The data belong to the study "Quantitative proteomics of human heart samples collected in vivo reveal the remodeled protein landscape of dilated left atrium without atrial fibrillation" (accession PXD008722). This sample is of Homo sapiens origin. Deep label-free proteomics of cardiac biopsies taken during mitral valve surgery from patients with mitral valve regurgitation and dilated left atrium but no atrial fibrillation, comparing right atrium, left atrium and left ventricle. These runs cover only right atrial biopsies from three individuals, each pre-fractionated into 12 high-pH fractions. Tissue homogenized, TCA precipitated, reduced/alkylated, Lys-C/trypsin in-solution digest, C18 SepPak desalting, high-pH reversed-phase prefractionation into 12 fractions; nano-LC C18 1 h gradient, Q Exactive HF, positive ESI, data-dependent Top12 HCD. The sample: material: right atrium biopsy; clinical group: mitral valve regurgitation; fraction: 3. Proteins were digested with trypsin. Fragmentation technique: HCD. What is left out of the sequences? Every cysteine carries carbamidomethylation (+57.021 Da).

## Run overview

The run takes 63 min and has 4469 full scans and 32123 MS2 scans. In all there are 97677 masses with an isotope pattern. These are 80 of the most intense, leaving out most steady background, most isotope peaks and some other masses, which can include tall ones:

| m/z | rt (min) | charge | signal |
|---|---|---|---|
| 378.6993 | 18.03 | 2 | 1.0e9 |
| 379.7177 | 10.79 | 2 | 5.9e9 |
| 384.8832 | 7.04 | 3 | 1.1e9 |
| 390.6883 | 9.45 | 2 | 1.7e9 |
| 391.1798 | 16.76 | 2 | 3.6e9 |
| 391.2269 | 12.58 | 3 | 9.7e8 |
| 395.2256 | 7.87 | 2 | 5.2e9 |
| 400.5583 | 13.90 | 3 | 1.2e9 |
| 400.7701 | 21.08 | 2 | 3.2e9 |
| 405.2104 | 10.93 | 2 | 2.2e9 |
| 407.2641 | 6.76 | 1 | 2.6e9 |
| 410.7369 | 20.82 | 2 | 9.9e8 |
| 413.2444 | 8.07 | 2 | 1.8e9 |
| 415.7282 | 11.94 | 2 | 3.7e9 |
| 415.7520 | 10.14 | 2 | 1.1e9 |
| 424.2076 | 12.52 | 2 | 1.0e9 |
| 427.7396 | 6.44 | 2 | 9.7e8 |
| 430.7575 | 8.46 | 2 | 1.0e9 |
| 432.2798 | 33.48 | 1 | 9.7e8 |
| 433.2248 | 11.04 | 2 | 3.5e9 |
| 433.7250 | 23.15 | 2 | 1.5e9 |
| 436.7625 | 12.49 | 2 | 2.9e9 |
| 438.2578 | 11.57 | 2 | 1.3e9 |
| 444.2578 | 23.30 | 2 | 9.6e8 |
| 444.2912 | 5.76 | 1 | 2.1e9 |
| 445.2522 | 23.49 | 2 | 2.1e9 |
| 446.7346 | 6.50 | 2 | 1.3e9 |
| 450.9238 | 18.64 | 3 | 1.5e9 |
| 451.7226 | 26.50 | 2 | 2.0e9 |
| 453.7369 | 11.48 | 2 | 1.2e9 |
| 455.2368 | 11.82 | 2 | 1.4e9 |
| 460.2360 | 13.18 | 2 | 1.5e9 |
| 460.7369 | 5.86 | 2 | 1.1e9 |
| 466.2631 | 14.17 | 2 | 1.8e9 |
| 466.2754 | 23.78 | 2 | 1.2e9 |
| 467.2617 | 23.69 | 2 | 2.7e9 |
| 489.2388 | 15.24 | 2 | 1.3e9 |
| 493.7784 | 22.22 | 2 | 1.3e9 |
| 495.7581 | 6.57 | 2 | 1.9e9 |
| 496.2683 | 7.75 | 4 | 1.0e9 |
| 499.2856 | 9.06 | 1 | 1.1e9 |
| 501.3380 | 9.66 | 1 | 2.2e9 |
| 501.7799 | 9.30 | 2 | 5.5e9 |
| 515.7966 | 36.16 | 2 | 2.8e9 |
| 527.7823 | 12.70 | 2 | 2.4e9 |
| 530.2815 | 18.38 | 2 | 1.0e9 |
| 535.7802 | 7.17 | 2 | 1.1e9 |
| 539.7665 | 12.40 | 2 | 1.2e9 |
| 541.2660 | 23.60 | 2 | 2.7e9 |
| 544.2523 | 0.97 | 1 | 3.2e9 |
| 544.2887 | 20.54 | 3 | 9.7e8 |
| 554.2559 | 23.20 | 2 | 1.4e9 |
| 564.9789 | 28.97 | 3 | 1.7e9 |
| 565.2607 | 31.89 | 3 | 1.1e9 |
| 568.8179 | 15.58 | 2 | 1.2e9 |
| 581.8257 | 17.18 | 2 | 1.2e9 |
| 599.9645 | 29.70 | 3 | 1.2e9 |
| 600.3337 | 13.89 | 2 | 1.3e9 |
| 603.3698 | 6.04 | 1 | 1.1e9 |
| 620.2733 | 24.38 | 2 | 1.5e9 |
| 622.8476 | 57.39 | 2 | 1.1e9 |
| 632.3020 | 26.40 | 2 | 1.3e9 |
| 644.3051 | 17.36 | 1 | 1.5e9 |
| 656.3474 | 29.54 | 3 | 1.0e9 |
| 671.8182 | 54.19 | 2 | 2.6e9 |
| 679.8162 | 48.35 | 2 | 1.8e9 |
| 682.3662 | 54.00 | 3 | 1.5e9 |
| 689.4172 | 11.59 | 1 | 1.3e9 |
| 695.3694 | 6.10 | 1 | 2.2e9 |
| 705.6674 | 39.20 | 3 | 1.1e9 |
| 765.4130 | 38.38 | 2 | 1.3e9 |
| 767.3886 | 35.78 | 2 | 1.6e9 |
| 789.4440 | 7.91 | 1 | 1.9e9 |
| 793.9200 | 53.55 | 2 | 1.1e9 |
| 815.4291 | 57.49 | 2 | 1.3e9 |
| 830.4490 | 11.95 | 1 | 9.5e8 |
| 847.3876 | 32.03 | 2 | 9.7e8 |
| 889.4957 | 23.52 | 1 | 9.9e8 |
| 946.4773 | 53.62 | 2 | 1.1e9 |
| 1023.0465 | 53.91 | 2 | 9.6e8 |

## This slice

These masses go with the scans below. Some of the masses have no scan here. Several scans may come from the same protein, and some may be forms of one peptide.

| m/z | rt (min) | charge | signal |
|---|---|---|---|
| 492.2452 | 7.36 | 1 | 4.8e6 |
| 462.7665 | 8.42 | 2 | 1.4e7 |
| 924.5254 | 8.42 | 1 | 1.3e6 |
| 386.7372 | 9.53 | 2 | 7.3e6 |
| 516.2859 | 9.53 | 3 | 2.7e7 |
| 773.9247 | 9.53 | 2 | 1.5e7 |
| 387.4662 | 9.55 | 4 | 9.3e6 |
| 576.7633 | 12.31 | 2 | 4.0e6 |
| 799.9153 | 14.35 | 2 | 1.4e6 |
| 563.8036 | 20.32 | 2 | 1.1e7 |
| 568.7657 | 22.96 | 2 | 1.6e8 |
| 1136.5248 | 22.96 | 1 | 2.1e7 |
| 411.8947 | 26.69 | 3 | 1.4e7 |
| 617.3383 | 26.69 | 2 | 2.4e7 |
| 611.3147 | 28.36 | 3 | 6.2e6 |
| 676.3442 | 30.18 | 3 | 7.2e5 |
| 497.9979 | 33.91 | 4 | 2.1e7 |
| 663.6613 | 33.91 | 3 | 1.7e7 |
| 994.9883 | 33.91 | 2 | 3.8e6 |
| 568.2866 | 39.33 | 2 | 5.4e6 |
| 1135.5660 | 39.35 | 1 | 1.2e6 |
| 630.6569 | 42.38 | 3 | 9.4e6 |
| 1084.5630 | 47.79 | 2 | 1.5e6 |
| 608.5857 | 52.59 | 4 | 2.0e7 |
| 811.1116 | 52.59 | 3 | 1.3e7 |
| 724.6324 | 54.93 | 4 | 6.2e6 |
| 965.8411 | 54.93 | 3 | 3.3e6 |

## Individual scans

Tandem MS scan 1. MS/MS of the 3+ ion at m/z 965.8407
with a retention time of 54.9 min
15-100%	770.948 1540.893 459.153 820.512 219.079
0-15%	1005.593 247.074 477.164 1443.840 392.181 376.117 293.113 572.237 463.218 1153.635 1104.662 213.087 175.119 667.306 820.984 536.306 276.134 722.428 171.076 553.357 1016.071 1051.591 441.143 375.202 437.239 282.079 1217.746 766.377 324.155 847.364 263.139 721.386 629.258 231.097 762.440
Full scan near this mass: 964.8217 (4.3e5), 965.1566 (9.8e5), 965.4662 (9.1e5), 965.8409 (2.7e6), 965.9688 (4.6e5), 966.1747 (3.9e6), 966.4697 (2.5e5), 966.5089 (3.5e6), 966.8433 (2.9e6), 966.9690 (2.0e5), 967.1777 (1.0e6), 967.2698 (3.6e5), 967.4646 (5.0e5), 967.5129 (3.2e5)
Labelled peaks:
* 770.948 = y(14)^2+
* 1540.893 = y(14)
* 459.153 = b(4)-H2O
* 820.512 = y(7)
* 219.079 = a(2)
* 1005.593 = y(9)
* 247.074 = b(2)
* 477.164 = b(4)
* 1443.840 = y(13)
* 392.181 = int(VYE)
* 376.117 = b(3)
* 293.113 = int(YE)
* 572.237 = b(5)-H2O
* 463.218 = int(AVYE)
* 1153.635 = y(21)^2+
* 1104.662 = y(10)
* 213.087 = int(ET-H2O)
* 175.119 = y(1)
* 536.306 = int(PPELV)
* 276.134 = int(GFA)
* 722.428 = y(13)^2+
* 553.357 = y(4)
* 1016.071 = y(18)^2+
* 1051.591 = y(19)^2+
* 375.202 = int(GFAV)
* 437.239 = int(PPEL)
* 1217.746 = y(11)
* 324.155 = int(PPE)
* 847.364 = b(8)-H2O
* 263.139 = int(VY)
* 629.258 = b(6)-H2O
* 231.097 = int(ET)
* 762.440 = y(14)-NH3^2+
Match: DMETIGFAVYEVPPELVGQPAVHLKR - 0.99

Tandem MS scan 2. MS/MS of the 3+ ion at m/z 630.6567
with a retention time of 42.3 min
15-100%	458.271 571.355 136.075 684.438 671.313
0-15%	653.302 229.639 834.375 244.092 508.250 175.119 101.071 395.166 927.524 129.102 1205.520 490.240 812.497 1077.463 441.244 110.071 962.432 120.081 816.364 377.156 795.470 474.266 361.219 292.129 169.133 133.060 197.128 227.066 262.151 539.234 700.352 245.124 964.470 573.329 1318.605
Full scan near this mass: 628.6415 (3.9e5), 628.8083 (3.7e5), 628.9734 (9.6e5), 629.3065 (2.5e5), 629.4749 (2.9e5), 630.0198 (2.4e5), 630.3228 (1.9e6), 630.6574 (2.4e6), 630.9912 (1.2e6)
Labelled peaks: no assignments
Match: no reliable match

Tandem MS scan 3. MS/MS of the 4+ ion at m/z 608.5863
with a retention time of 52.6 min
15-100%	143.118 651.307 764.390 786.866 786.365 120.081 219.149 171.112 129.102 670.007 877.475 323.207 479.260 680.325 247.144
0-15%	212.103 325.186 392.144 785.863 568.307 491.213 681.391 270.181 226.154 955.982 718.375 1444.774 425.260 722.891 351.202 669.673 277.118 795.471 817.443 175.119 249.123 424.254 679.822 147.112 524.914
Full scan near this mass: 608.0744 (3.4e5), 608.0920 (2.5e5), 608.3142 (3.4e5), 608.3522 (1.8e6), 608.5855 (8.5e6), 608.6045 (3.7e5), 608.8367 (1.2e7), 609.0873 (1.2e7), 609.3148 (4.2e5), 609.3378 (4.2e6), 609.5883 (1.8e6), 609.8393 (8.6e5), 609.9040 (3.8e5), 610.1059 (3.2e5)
Labelled peaks:
* 143.118 = a(2)
* 651.307 = y(7)
* 764.390 = y(8)
* 120.081 = Imm-F
* 219.149 = int(VF-CO)
* 171.112 = b(2)
* 129.102 = y(1)-H2O
* 877.475 = y(9)
* 479.260 = y(5)
* 247.144 = int(VF)
* 392.144 = int(FED)
* 568.307 = int(PKENV)
* 491.213 = int(VFED)
* 681.391 = int(PKENVL)
* 270.181 = b(3)
* 226.154 = int(PK)
* 1444.774 = y(14)
* 722.891 = y(14)^2+
* 351.202 = y(3)
* 277.118 = int(FE)
* 249.123 = int(FE-CO)
* 147.112 = y(1)
Match: GIVFEDVKVPKENVLIGDGAGFK - 0.90

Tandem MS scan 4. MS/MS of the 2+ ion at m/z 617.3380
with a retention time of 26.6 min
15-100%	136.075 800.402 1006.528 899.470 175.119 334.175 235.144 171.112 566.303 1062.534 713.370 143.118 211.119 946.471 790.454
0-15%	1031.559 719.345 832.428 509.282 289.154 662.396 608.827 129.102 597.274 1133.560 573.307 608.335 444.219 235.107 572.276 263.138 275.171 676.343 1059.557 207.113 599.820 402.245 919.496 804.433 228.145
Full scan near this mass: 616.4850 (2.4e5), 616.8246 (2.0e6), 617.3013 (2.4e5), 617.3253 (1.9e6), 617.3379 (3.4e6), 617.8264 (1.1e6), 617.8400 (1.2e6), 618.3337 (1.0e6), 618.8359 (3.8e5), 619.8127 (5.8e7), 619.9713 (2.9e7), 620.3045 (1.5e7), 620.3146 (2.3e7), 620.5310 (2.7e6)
Labelled peaks:
* 1006.528 = y(8)
* 175.119 = y(1)
* 211.119 = b(2)-NH3
* 946.471 = b(8)
* 790.454 = y(6)
* 1031.559 = a(9)
* 719.345 = b(6)
* 832.428 = b(7)
* 662.396 = y(5)
* 608.827 = p-NH3^2+
* 573.307 = y(9)-NH3^2+
* 608.335 = p-H2O^2+
* 444.219 = b(4)
* 572.276 = b(5)
* 1059.557 = b(9)
* 402.245 = y(3)
* 919.496 = y(7)
* 804.433 = a(7)
* 228.145 = b(2)
Match: ARSEQFINLR - 0.99
Likely also present: VAYVSFGPHAGK, charge 2, m/z 616.82; its peaks: b(2) 171.112, y(3) 275.171, b(3) 334.175, y(5) 509.282, y(6) 566.303, y(7) 713.370, y(8) 800.402, y(9) 899.470, y(10) 1062.534

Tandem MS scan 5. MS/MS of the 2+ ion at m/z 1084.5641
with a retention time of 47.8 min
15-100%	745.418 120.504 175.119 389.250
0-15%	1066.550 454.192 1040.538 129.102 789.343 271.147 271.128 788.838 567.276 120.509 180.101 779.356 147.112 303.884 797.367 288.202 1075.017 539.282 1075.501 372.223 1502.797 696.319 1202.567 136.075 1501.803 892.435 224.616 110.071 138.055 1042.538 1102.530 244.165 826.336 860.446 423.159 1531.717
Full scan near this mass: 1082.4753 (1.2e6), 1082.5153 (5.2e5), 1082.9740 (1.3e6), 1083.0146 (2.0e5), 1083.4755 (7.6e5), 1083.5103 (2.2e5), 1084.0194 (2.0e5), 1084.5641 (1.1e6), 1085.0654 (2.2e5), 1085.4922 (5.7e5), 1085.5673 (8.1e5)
Labelled peaks: no assignments
Match: no reliable match

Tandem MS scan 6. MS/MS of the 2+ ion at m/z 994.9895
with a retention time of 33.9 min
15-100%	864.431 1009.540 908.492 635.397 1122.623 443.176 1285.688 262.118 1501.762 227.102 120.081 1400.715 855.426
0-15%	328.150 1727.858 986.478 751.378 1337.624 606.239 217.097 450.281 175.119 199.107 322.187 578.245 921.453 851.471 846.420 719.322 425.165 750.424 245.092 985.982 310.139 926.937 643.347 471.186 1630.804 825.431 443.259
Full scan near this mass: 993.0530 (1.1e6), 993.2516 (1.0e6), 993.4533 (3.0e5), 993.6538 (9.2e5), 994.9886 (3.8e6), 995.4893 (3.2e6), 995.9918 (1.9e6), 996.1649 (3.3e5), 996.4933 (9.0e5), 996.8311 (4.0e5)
Labelled peaks:
* 864.431 = y(15)^2+
* 1009.540 = y(9)
* 908.492 = y(8)
* 635.397 = y(5)
* 1122.623 = y(10)
* 443.176 = int(PETD)
* 1285.688 = y(11)
* 262.118 = b(2)
* 1501.762 = y(13)
* 227.102 = int(PE)
* 120.081 = Imm-F
* 1400.715 = y(12)
* 855.426 = y(15)-H2O^2+
* 328.150 = int(PET)
* 1727.858 = y(15)
* 986.478 = p-NH3^2+
* 751.378 = y(13)^2+
* 606.239 = int(PETDY)
* 450.281 = y(3)
* 175.119 = y(1)
* 199.107 = int(PE-CO)
* 322.187 = y(2)
* 921.453 = y(16)^2+
* 851.471 = y(7)
* 719.322 = int(PETDYL)
* 750.424 = y(6)
* 245.092 = b(2)-NH3
* 985.982 = p-H2O^2+
* 310.139 = int(PET-H2O)
* 643.347 = y(11)^2+
* 471.186 = b(4)-NH3
* 1630.804 = y(14)
Match: FNPETDYLTGTDGKKFR - 0.99

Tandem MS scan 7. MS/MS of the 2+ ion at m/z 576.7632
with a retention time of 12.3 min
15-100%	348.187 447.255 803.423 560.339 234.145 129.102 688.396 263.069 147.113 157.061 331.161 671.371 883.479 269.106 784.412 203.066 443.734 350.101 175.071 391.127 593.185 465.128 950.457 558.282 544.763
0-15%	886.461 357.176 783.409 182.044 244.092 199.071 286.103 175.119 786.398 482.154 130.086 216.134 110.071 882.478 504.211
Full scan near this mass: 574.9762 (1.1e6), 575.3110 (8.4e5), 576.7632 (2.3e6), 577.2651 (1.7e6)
Labelled peaks:
* 348.187 = y(3)
* 447.255 = y(4)
* 803.423 = y(7)
* 560.339 = y(5)
* 234.145 = y(2)
* 129.102 = y(1)-H2O
* 688.396 = y(6)
* 263.069 = int(DM[Oxidation])
* 147.113 = y(1)
* 331.161 = y(3)-NH3
* 671.371 = y(6)-NH3
* 203.066 = b(2)
* 350.101 = b(3)
* 175.071 = a(2)
* 391.127 = int(M[Oxidation]DQ)
* 593.185 = b(5)
* 465.128 = b(4)
* 950.457 = y(8)
* 544.763 = p-CH4SO^2+
* 886.461 = y(8)-CH4SO
* 357.176 = int(DQI)
* 244.092 = int(DQ)
* 286.103 = b(3)-CH4SO
* 786.398 = y(7)-NH3
* 130.086 = y(1)-NH3
* 216.134 = y(2)-H2O
* 504.211 = int(M[Oxidation]DQI)
Match: SDM[Oxidation]DQIVNSK - 0.99

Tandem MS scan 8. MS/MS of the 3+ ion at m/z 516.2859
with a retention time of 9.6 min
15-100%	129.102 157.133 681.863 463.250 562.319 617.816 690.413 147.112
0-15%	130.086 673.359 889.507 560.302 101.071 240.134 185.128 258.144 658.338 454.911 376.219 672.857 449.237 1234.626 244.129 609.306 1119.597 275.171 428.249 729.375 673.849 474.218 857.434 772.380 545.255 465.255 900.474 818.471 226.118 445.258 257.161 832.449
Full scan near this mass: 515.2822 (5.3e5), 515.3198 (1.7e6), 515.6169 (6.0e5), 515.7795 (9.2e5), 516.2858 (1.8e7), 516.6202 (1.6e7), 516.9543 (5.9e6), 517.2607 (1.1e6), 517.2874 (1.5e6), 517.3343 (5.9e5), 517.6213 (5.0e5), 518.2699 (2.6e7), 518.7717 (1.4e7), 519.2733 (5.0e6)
Labelled peaks:
* 129.102 = y(1)-H2O
* 157.133 = a(2)
* 681.863 = y(12)^2+
* 463.250 = y(4)
* 562.319 = y(5)
* 617.816 = y(11)^2+
* 690.413 = y(6)
* 147.112 = y(1)
* 130.086 = y(1)-NH3
* 889.507 = y(8)
* 560.302 = y(10)^2+
* 101.071 = Imm-Q
* 185.128 = b(2)
* 258.144 = y(2)-NH3
* 658.338 = b(6)
* 454.911 = y(12)^3+
* 376.219 = y(3)
* 672.857 = y(12)-H2O^2+
* 1234.626 = y(11)
* 244.129 = int(KD)
* 609.306 = y(11)-NH3^2+
* 1119.597 = y(10)
* 275.171 = y(2)
* 428.249 = b(4)
* 729.375 = b(7)
* 474.218 = int(KDTE)
* 857.434 = b(8)
* 818.471 = y(7)
* 445.258 = y(8)^2+
* 257.161 = y(2)-H2O
Match: AIKDTEAQKVSTQK - 0.99

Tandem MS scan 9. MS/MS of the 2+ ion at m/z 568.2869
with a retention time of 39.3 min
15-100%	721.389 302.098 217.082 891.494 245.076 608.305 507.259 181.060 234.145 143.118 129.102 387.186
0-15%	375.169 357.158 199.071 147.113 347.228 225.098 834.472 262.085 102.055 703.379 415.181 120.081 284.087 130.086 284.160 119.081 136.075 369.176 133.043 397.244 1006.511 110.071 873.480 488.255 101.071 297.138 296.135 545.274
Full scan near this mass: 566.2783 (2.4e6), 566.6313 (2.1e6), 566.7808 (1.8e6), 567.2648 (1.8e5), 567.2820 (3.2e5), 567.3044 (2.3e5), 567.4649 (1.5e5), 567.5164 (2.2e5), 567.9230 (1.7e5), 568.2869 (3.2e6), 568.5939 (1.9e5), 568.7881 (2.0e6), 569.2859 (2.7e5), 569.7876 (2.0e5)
Labelled peaks:
* 721.389 = y(6)
* 302.098 = b(3)
* 217.082 = a(2)
* 891.494 = y(8)
* 245.076 = b(2)
* 608.305 = y(5)
* 507.259 = y(4)
* 234.145 = y(2)
* 129.102 = y(1)-H2O
* 387.186 = a(4)
* 375.169 = int(LTC)
* 357.158 = int(LTC-H2O)
* 147.113 = y(1)
* 347.228 = y(3)
* 834.472 = y(7)
* 262.085 = int(TC)
* 102.055 = Imm-E
* 703.379 = y(6)-H2O
* 415.181 = b(4)
* 284.087 = b(3)-H2O
* 130.086 = y(1)-NH3
* 133.043 = Imm-C(cam)
* 873.480 = y(8)-H2O
* 488.255 = int(ILTC)
Match: DEGILTCISK - 0.99

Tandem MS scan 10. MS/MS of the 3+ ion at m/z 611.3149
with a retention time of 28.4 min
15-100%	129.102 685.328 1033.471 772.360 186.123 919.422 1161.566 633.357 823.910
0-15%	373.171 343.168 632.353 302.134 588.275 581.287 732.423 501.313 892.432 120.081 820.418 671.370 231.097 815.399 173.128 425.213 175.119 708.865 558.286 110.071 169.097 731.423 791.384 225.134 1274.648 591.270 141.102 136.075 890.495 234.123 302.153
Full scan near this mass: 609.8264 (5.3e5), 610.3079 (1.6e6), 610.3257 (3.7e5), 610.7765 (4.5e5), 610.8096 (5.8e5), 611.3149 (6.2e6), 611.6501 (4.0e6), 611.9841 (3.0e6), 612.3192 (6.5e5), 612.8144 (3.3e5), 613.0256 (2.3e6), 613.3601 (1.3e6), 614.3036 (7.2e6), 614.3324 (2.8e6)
Labelled peaks:
* 685.328 = y(5)
* 1033.471 = y(8)
* 772.360 = y(6)
* 186.123 = b(2)
* 919.422 = y(7)
* 1161.566 = y(9)
* 823.910 = y(14)^2+
* 373.171 = int(TEAA)
* 343.168 = y(5)^2+
* 302.134 = int(TEA)
* 588.275 = y(4)
* 581.287 = y(9)^2+
* 120.081 = Imm-F
* 671.370 = b(7)
* 231.097 = int(TE)
* 815.399 = y(14)-NH3^2+
* 425.213 = y(3)
* 175.119 = y(1)
* 708.865 = y(12)^2+
* 558.286 = b(6)
* 169.097 = b(2)-NH3
* 1274.648 = y(10)
* 136.075 = Imm-Y
Match: GKTEAAIKNFSPYYSR - 0.99

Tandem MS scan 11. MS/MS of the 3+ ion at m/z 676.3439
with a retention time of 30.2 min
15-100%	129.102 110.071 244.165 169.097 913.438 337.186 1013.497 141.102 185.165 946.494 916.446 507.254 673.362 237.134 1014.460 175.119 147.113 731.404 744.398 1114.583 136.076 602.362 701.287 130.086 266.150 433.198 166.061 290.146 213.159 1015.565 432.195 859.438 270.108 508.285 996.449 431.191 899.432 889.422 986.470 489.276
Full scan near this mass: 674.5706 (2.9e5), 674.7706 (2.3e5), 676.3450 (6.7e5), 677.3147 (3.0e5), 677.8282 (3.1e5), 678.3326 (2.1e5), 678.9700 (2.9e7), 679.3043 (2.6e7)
Labelled peaks:
* 129.102 = y(1)-H2O
* 110.071 = Imm-H
* 913.438 = b(8)
* 185.165 = a(2)
* 946.494 = y(8)
* 147.113 = y(1)
* 731.404 = y(6)
* 1114.583 = y(10)
* 136.076 = Imm-Y
* 602.362 = y(5)
* 130.086 = y(1)-NH3
* 213.159 = b(2)
* 489.276 = y(4)
Match: IVYGHLDDPASQEIERGK - 0.90

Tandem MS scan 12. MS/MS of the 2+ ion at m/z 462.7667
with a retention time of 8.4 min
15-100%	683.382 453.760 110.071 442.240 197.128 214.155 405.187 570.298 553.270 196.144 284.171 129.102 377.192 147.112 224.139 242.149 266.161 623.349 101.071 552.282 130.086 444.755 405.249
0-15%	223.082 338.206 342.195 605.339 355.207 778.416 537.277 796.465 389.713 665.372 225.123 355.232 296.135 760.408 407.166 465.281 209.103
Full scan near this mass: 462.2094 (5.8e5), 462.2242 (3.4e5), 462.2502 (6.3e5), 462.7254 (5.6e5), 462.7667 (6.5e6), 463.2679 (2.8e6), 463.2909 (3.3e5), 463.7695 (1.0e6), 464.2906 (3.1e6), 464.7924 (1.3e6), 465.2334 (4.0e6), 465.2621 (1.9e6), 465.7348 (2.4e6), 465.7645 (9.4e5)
Labelled peaks:
* 683.382 = y(6)
* 453.760 = p-H2O^2+
* 110.071 = Imm-H
* 442.240 = y(4)
* 214.155 = a(2)
* 570.298 = y(5)
* 553.270 = y(5)-NH3
* 284.171 = y(2)
* 129.102 = y(1)-H2O
* 147.112 = y(1)
* 224.139 = b(2)-H2O
* 242.149 = b(2)
* 266.161 = y(2)-H2O
* 623.349 = b(6)-H2O
* 101.071 = a(1)
* 552.282 = y(5)-H2O
* 130.086 = y(1)-NH3
* 338.206 = b(3)-NH3
* 342.195 = y(6)^2+
* 355.207 = y(3)
* 778.416 = b(7)
* 796.465 = y(7)
* 389.713 = b(7)^2+
* 665.372 = y(6)-H2O
* 225.123 = b(2)-NH3
* 355.232 = b(3)
* 296.135 = int(SAH)
* 760.408 = b(7)-H2O
* 465.281 = b(4)-H2O
* 209.103 = int(AH)
Match: QLLQSAHK - 0.99

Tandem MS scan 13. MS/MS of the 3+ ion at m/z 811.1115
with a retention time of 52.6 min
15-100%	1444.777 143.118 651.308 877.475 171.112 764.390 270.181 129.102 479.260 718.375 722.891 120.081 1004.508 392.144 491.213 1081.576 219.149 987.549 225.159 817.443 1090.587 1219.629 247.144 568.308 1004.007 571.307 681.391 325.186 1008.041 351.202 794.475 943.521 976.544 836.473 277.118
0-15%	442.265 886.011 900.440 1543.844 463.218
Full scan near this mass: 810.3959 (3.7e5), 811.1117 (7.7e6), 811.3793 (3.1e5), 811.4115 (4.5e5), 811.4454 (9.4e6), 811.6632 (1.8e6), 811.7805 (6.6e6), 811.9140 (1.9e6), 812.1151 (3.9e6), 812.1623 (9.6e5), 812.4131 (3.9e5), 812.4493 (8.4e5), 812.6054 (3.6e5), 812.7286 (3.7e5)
Same neutral mass as scan 3, in a different charge state and at about the same time. Recurring here: scan 3's b(3), y(3), y(5), y(7), y(8), y(9), y(14) and y(14)^2+.
Labelled peaks:
* 1444.777 = y(14)
* 143.118 = a(2)
* 651.308 = y(7)
* 877.475 = y(9)
* 171.112 = b(2)
* 764.390 = y(8)
* 270.181 = b(3)
* 129.102 = y(1)-H2O
* 479.260 = y(5)
* 722.891 = y(14)^2+
* 120.081 = Imm-F
* 392.144 = int(FED)
* 491.213 = int(VFED)
* 1081.576 = y(20)^2+
* 219.149 = int(VF-CO)
* 987.549 = b(9)
* 1090.587 = y(11)
* 1219.629 = y(12)
* 247.144 = int(VF)
* 568.308 = int(PKENV)
* 681.391 = int(PKENVL)
* 1008.041 = y(19)^2+
* 351.202 = y(3)
* 943.521 = y(18)^2+
* 976.544 = y(10)
* 836.473 = y(16)^2+
* 277.118 = int(FE)
* 442.265 = int(DVKV)
* 886.011 = y(17)^2+
* 1543.844 = y(15)
Match: GIVFEDVKVPKENVLIGDGAGFK - 0.99

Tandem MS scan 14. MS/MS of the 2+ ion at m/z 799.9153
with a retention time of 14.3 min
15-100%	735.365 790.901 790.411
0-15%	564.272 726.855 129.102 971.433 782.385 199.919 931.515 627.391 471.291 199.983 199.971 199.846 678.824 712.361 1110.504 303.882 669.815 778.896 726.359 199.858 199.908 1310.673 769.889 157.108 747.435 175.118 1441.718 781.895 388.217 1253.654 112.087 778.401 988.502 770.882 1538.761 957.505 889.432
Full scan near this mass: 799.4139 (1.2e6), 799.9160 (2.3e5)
Labelled peaks: no assignments
Match: no confident match

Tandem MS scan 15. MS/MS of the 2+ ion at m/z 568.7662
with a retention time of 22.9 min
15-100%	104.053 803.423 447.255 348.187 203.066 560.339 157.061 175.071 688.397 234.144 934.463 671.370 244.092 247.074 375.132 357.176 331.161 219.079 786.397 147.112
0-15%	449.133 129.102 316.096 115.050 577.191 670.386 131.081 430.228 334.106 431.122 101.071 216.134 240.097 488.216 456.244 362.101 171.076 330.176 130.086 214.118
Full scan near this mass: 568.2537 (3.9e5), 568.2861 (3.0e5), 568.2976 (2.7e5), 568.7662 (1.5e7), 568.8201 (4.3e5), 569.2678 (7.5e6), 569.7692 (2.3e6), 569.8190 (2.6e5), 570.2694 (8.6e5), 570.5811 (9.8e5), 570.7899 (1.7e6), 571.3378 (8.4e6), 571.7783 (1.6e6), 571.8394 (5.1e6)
Relative to scan 7, this peptide measures about 15.99 Da lighter. Shared peaks include scan 7's b(2), y(1), y(2), y(3), y(4), y(5), y(6) and y(7). Shifted by that mass: scan 7's b(3) to 334.106, b(4) to 449.133, b(5) to 577.191, y(8) to 934.463.
Labelled peaks:
* 104.053 = Imm-M
* 803.423 = y(7)
* 447.255 = y(4)
* 348.187 = y(3)
* 203.066 = b(2)
* 560.339 = y(5)
* 175.071 = a(2)
* 688.397 = y(6)
* 234.144 = y(2)
* 934.463 = y(8)
* 671.370 = y(6)-NH3
* 244.092 = int(DQ)
* 247.074 = int(DM)
* 375.132 = int(MDQ)
* 357.176 = int(DQI)
* 331.161 = y(3)-NH3
* 219.079 = int(DM-CO)
* 786.397 = y(7)-NH3
* 147.112 = y(1)
* 449.133 = b(4)
* 129.102 = y(1)-H2O
* 316.096 = b(3)-H2O
* 577.191 = b(5)
* 670.386 = y(6)-H2O
* 430.228 = y(4)-NH3
* 334.106 = b(3)
* 431.122 = b(4)-H2O
* 101.071 = Imm-Q
* 216.134 = y(2)-H2O
* 488.216 = int(MDQI)
* 456.244 = int(DQIV)
* 362.101 = int(DMD)
* 330.176 = y(3)-H2O
* 130.086 = y(1)-NH3
* 214.118 = int(VN)
Match: SDMDQIVNSK - 0.99

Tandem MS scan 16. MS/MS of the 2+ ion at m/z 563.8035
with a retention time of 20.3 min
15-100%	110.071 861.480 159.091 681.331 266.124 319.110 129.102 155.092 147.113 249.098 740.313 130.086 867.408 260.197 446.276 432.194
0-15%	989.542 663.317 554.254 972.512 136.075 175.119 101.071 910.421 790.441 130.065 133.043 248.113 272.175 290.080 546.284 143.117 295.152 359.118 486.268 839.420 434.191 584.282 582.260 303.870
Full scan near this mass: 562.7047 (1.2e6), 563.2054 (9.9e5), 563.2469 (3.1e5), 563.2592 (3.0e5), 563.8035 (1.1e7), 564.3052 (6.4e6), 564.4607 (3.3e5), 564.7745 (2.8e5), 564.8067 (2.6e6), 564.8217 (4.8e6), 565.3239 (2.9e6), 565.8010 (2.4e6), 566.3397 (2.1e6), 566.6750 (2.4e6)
Labelled peaks:
* 110.071 = Imm-H
* 861.480 = y(8)
* 159.091 = Imm-W
* 681.331 = b(7)
* 266.124 = b(2)
* 129.102 = y(1)-H2O
* 147.113 = y(1)
* 249.098 = b(2)-NH3
* 130.086 = y(1)-NH3
* 867.408 = b(8)
* 260.197 = y(2)
* 446.276 = y(3)
* 989.542 = y(9)
* 663.317 = b(7)-H2O
* 972.512 = y(9)-NH3
* 101.071 = Imm-Q
* 790.441 = y(7)
* 248.113 = b(2)-H2O
* 486.268 = y(9)-H2O^2+
* 839.420 = a(8)
* 582.260 = b(6)
Match: HQASGTVWLK - 0.99

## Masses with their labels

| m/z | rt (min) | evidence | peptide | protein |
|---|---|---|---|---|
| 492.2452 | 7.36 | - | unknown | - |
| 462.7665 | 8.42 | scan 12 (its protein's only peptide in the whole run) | QLLQSAHK | CIAPIN1 (rests on one peptide) |
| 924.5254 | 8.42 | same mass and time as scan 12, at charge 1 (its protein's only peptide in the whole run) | QLLQSAHK | CIAPIN1 (rests on one peptide) |
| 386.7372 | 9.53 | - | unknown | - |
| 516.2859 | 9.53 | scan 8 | AIKDTEAQKVSTQK | TTN |
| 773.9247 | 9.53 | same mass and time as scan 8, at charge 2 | AIKDTEAQKVSTQK | TTN |
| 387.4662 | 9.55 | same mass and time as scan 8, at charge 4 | AIKDTEAQKVSTQK | TTN |
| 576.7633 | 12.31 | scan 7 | SDM[Oxidation]DQIVNSK | NIBAN1 |
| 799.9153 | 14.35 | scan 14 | unknown | - |
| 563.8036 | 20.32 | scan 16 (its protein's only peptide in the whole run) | HQASGTVWLK | ITGA7 (rests on one peptide) |
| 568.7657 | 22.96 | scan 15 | SDMDQIVNSK | NIBAN1 |
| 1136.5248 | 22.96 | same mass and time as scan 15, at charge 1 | SDMDQIVNSK | NIBAN1 |
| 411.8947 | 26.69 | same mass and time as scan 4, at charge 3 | ARSEQFINLR | CAPN1 |
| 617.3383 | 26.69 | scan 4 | ARSEQFINLR | CAPN1 |
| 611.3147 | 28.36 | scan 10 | GKTEAAIKNFSPYYSR | NIBAN1 |
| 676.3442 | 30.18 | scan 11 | IVYGHLDDPASQEIERGK | ACO2 |
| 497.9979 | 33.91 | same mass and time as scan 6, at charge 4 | FNPETDYLTGTDGKKFR | ACO2 |
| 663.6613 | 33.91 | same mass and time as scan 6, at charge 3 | FNPETDYLTGTDGKKFR | ACO2 |
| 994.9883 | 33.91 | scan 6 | FNPETDYLTGTDGKKFR | ACO2 |
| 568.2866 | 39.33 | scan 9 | DEGILTCISK | TTN |
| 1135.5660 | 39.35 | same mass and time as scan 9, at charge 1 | DEGILTCISK | TTN |
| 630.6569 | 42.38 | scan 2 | unknown | - |
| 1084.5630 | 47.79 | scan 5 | unknown | - |
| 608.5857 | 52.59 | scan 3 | GIVFEDVKVPKENVLIGDGAGFK | ACADM |
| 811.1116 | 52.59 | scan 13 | GIVFEDVKVPKENVLIGDGAGFK | ACADM |
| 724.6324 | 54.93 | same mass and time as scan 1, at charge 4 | DMETIGFAVYEVPPELVGQPAVHLKR | CAPN1 |
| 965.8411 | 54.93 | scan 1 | DMETIGFAVYEVPPELVGQPAVHLKR | CAPN1 |

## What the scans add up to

- Scans 1 and 4: 2 peptides of Calpain-1 catalytic subunit (CAPN1, P07384). These scans cover residues 437-462 and 472-481 of its 714 residues.
- Scans 6 and 11: 2 peptides of Aconitate hydratase, mitochondrial (ACO2, Q99798). These scans cover residues 69-86 and 507-523 of its 780 residues.
- Scans 7, 10 and 15: 2 peptides of Protein Niban 1 (NIBAN1, Q9BZQ8). These scans cover residues 19-34 and 311-320 of its 928 residues.
- Scans 8 and 9: 2 peptides of Titin (TTN, Q8WZ42). These scans cover residues 33870-33883 and 34030-34039 of its 34350 residues.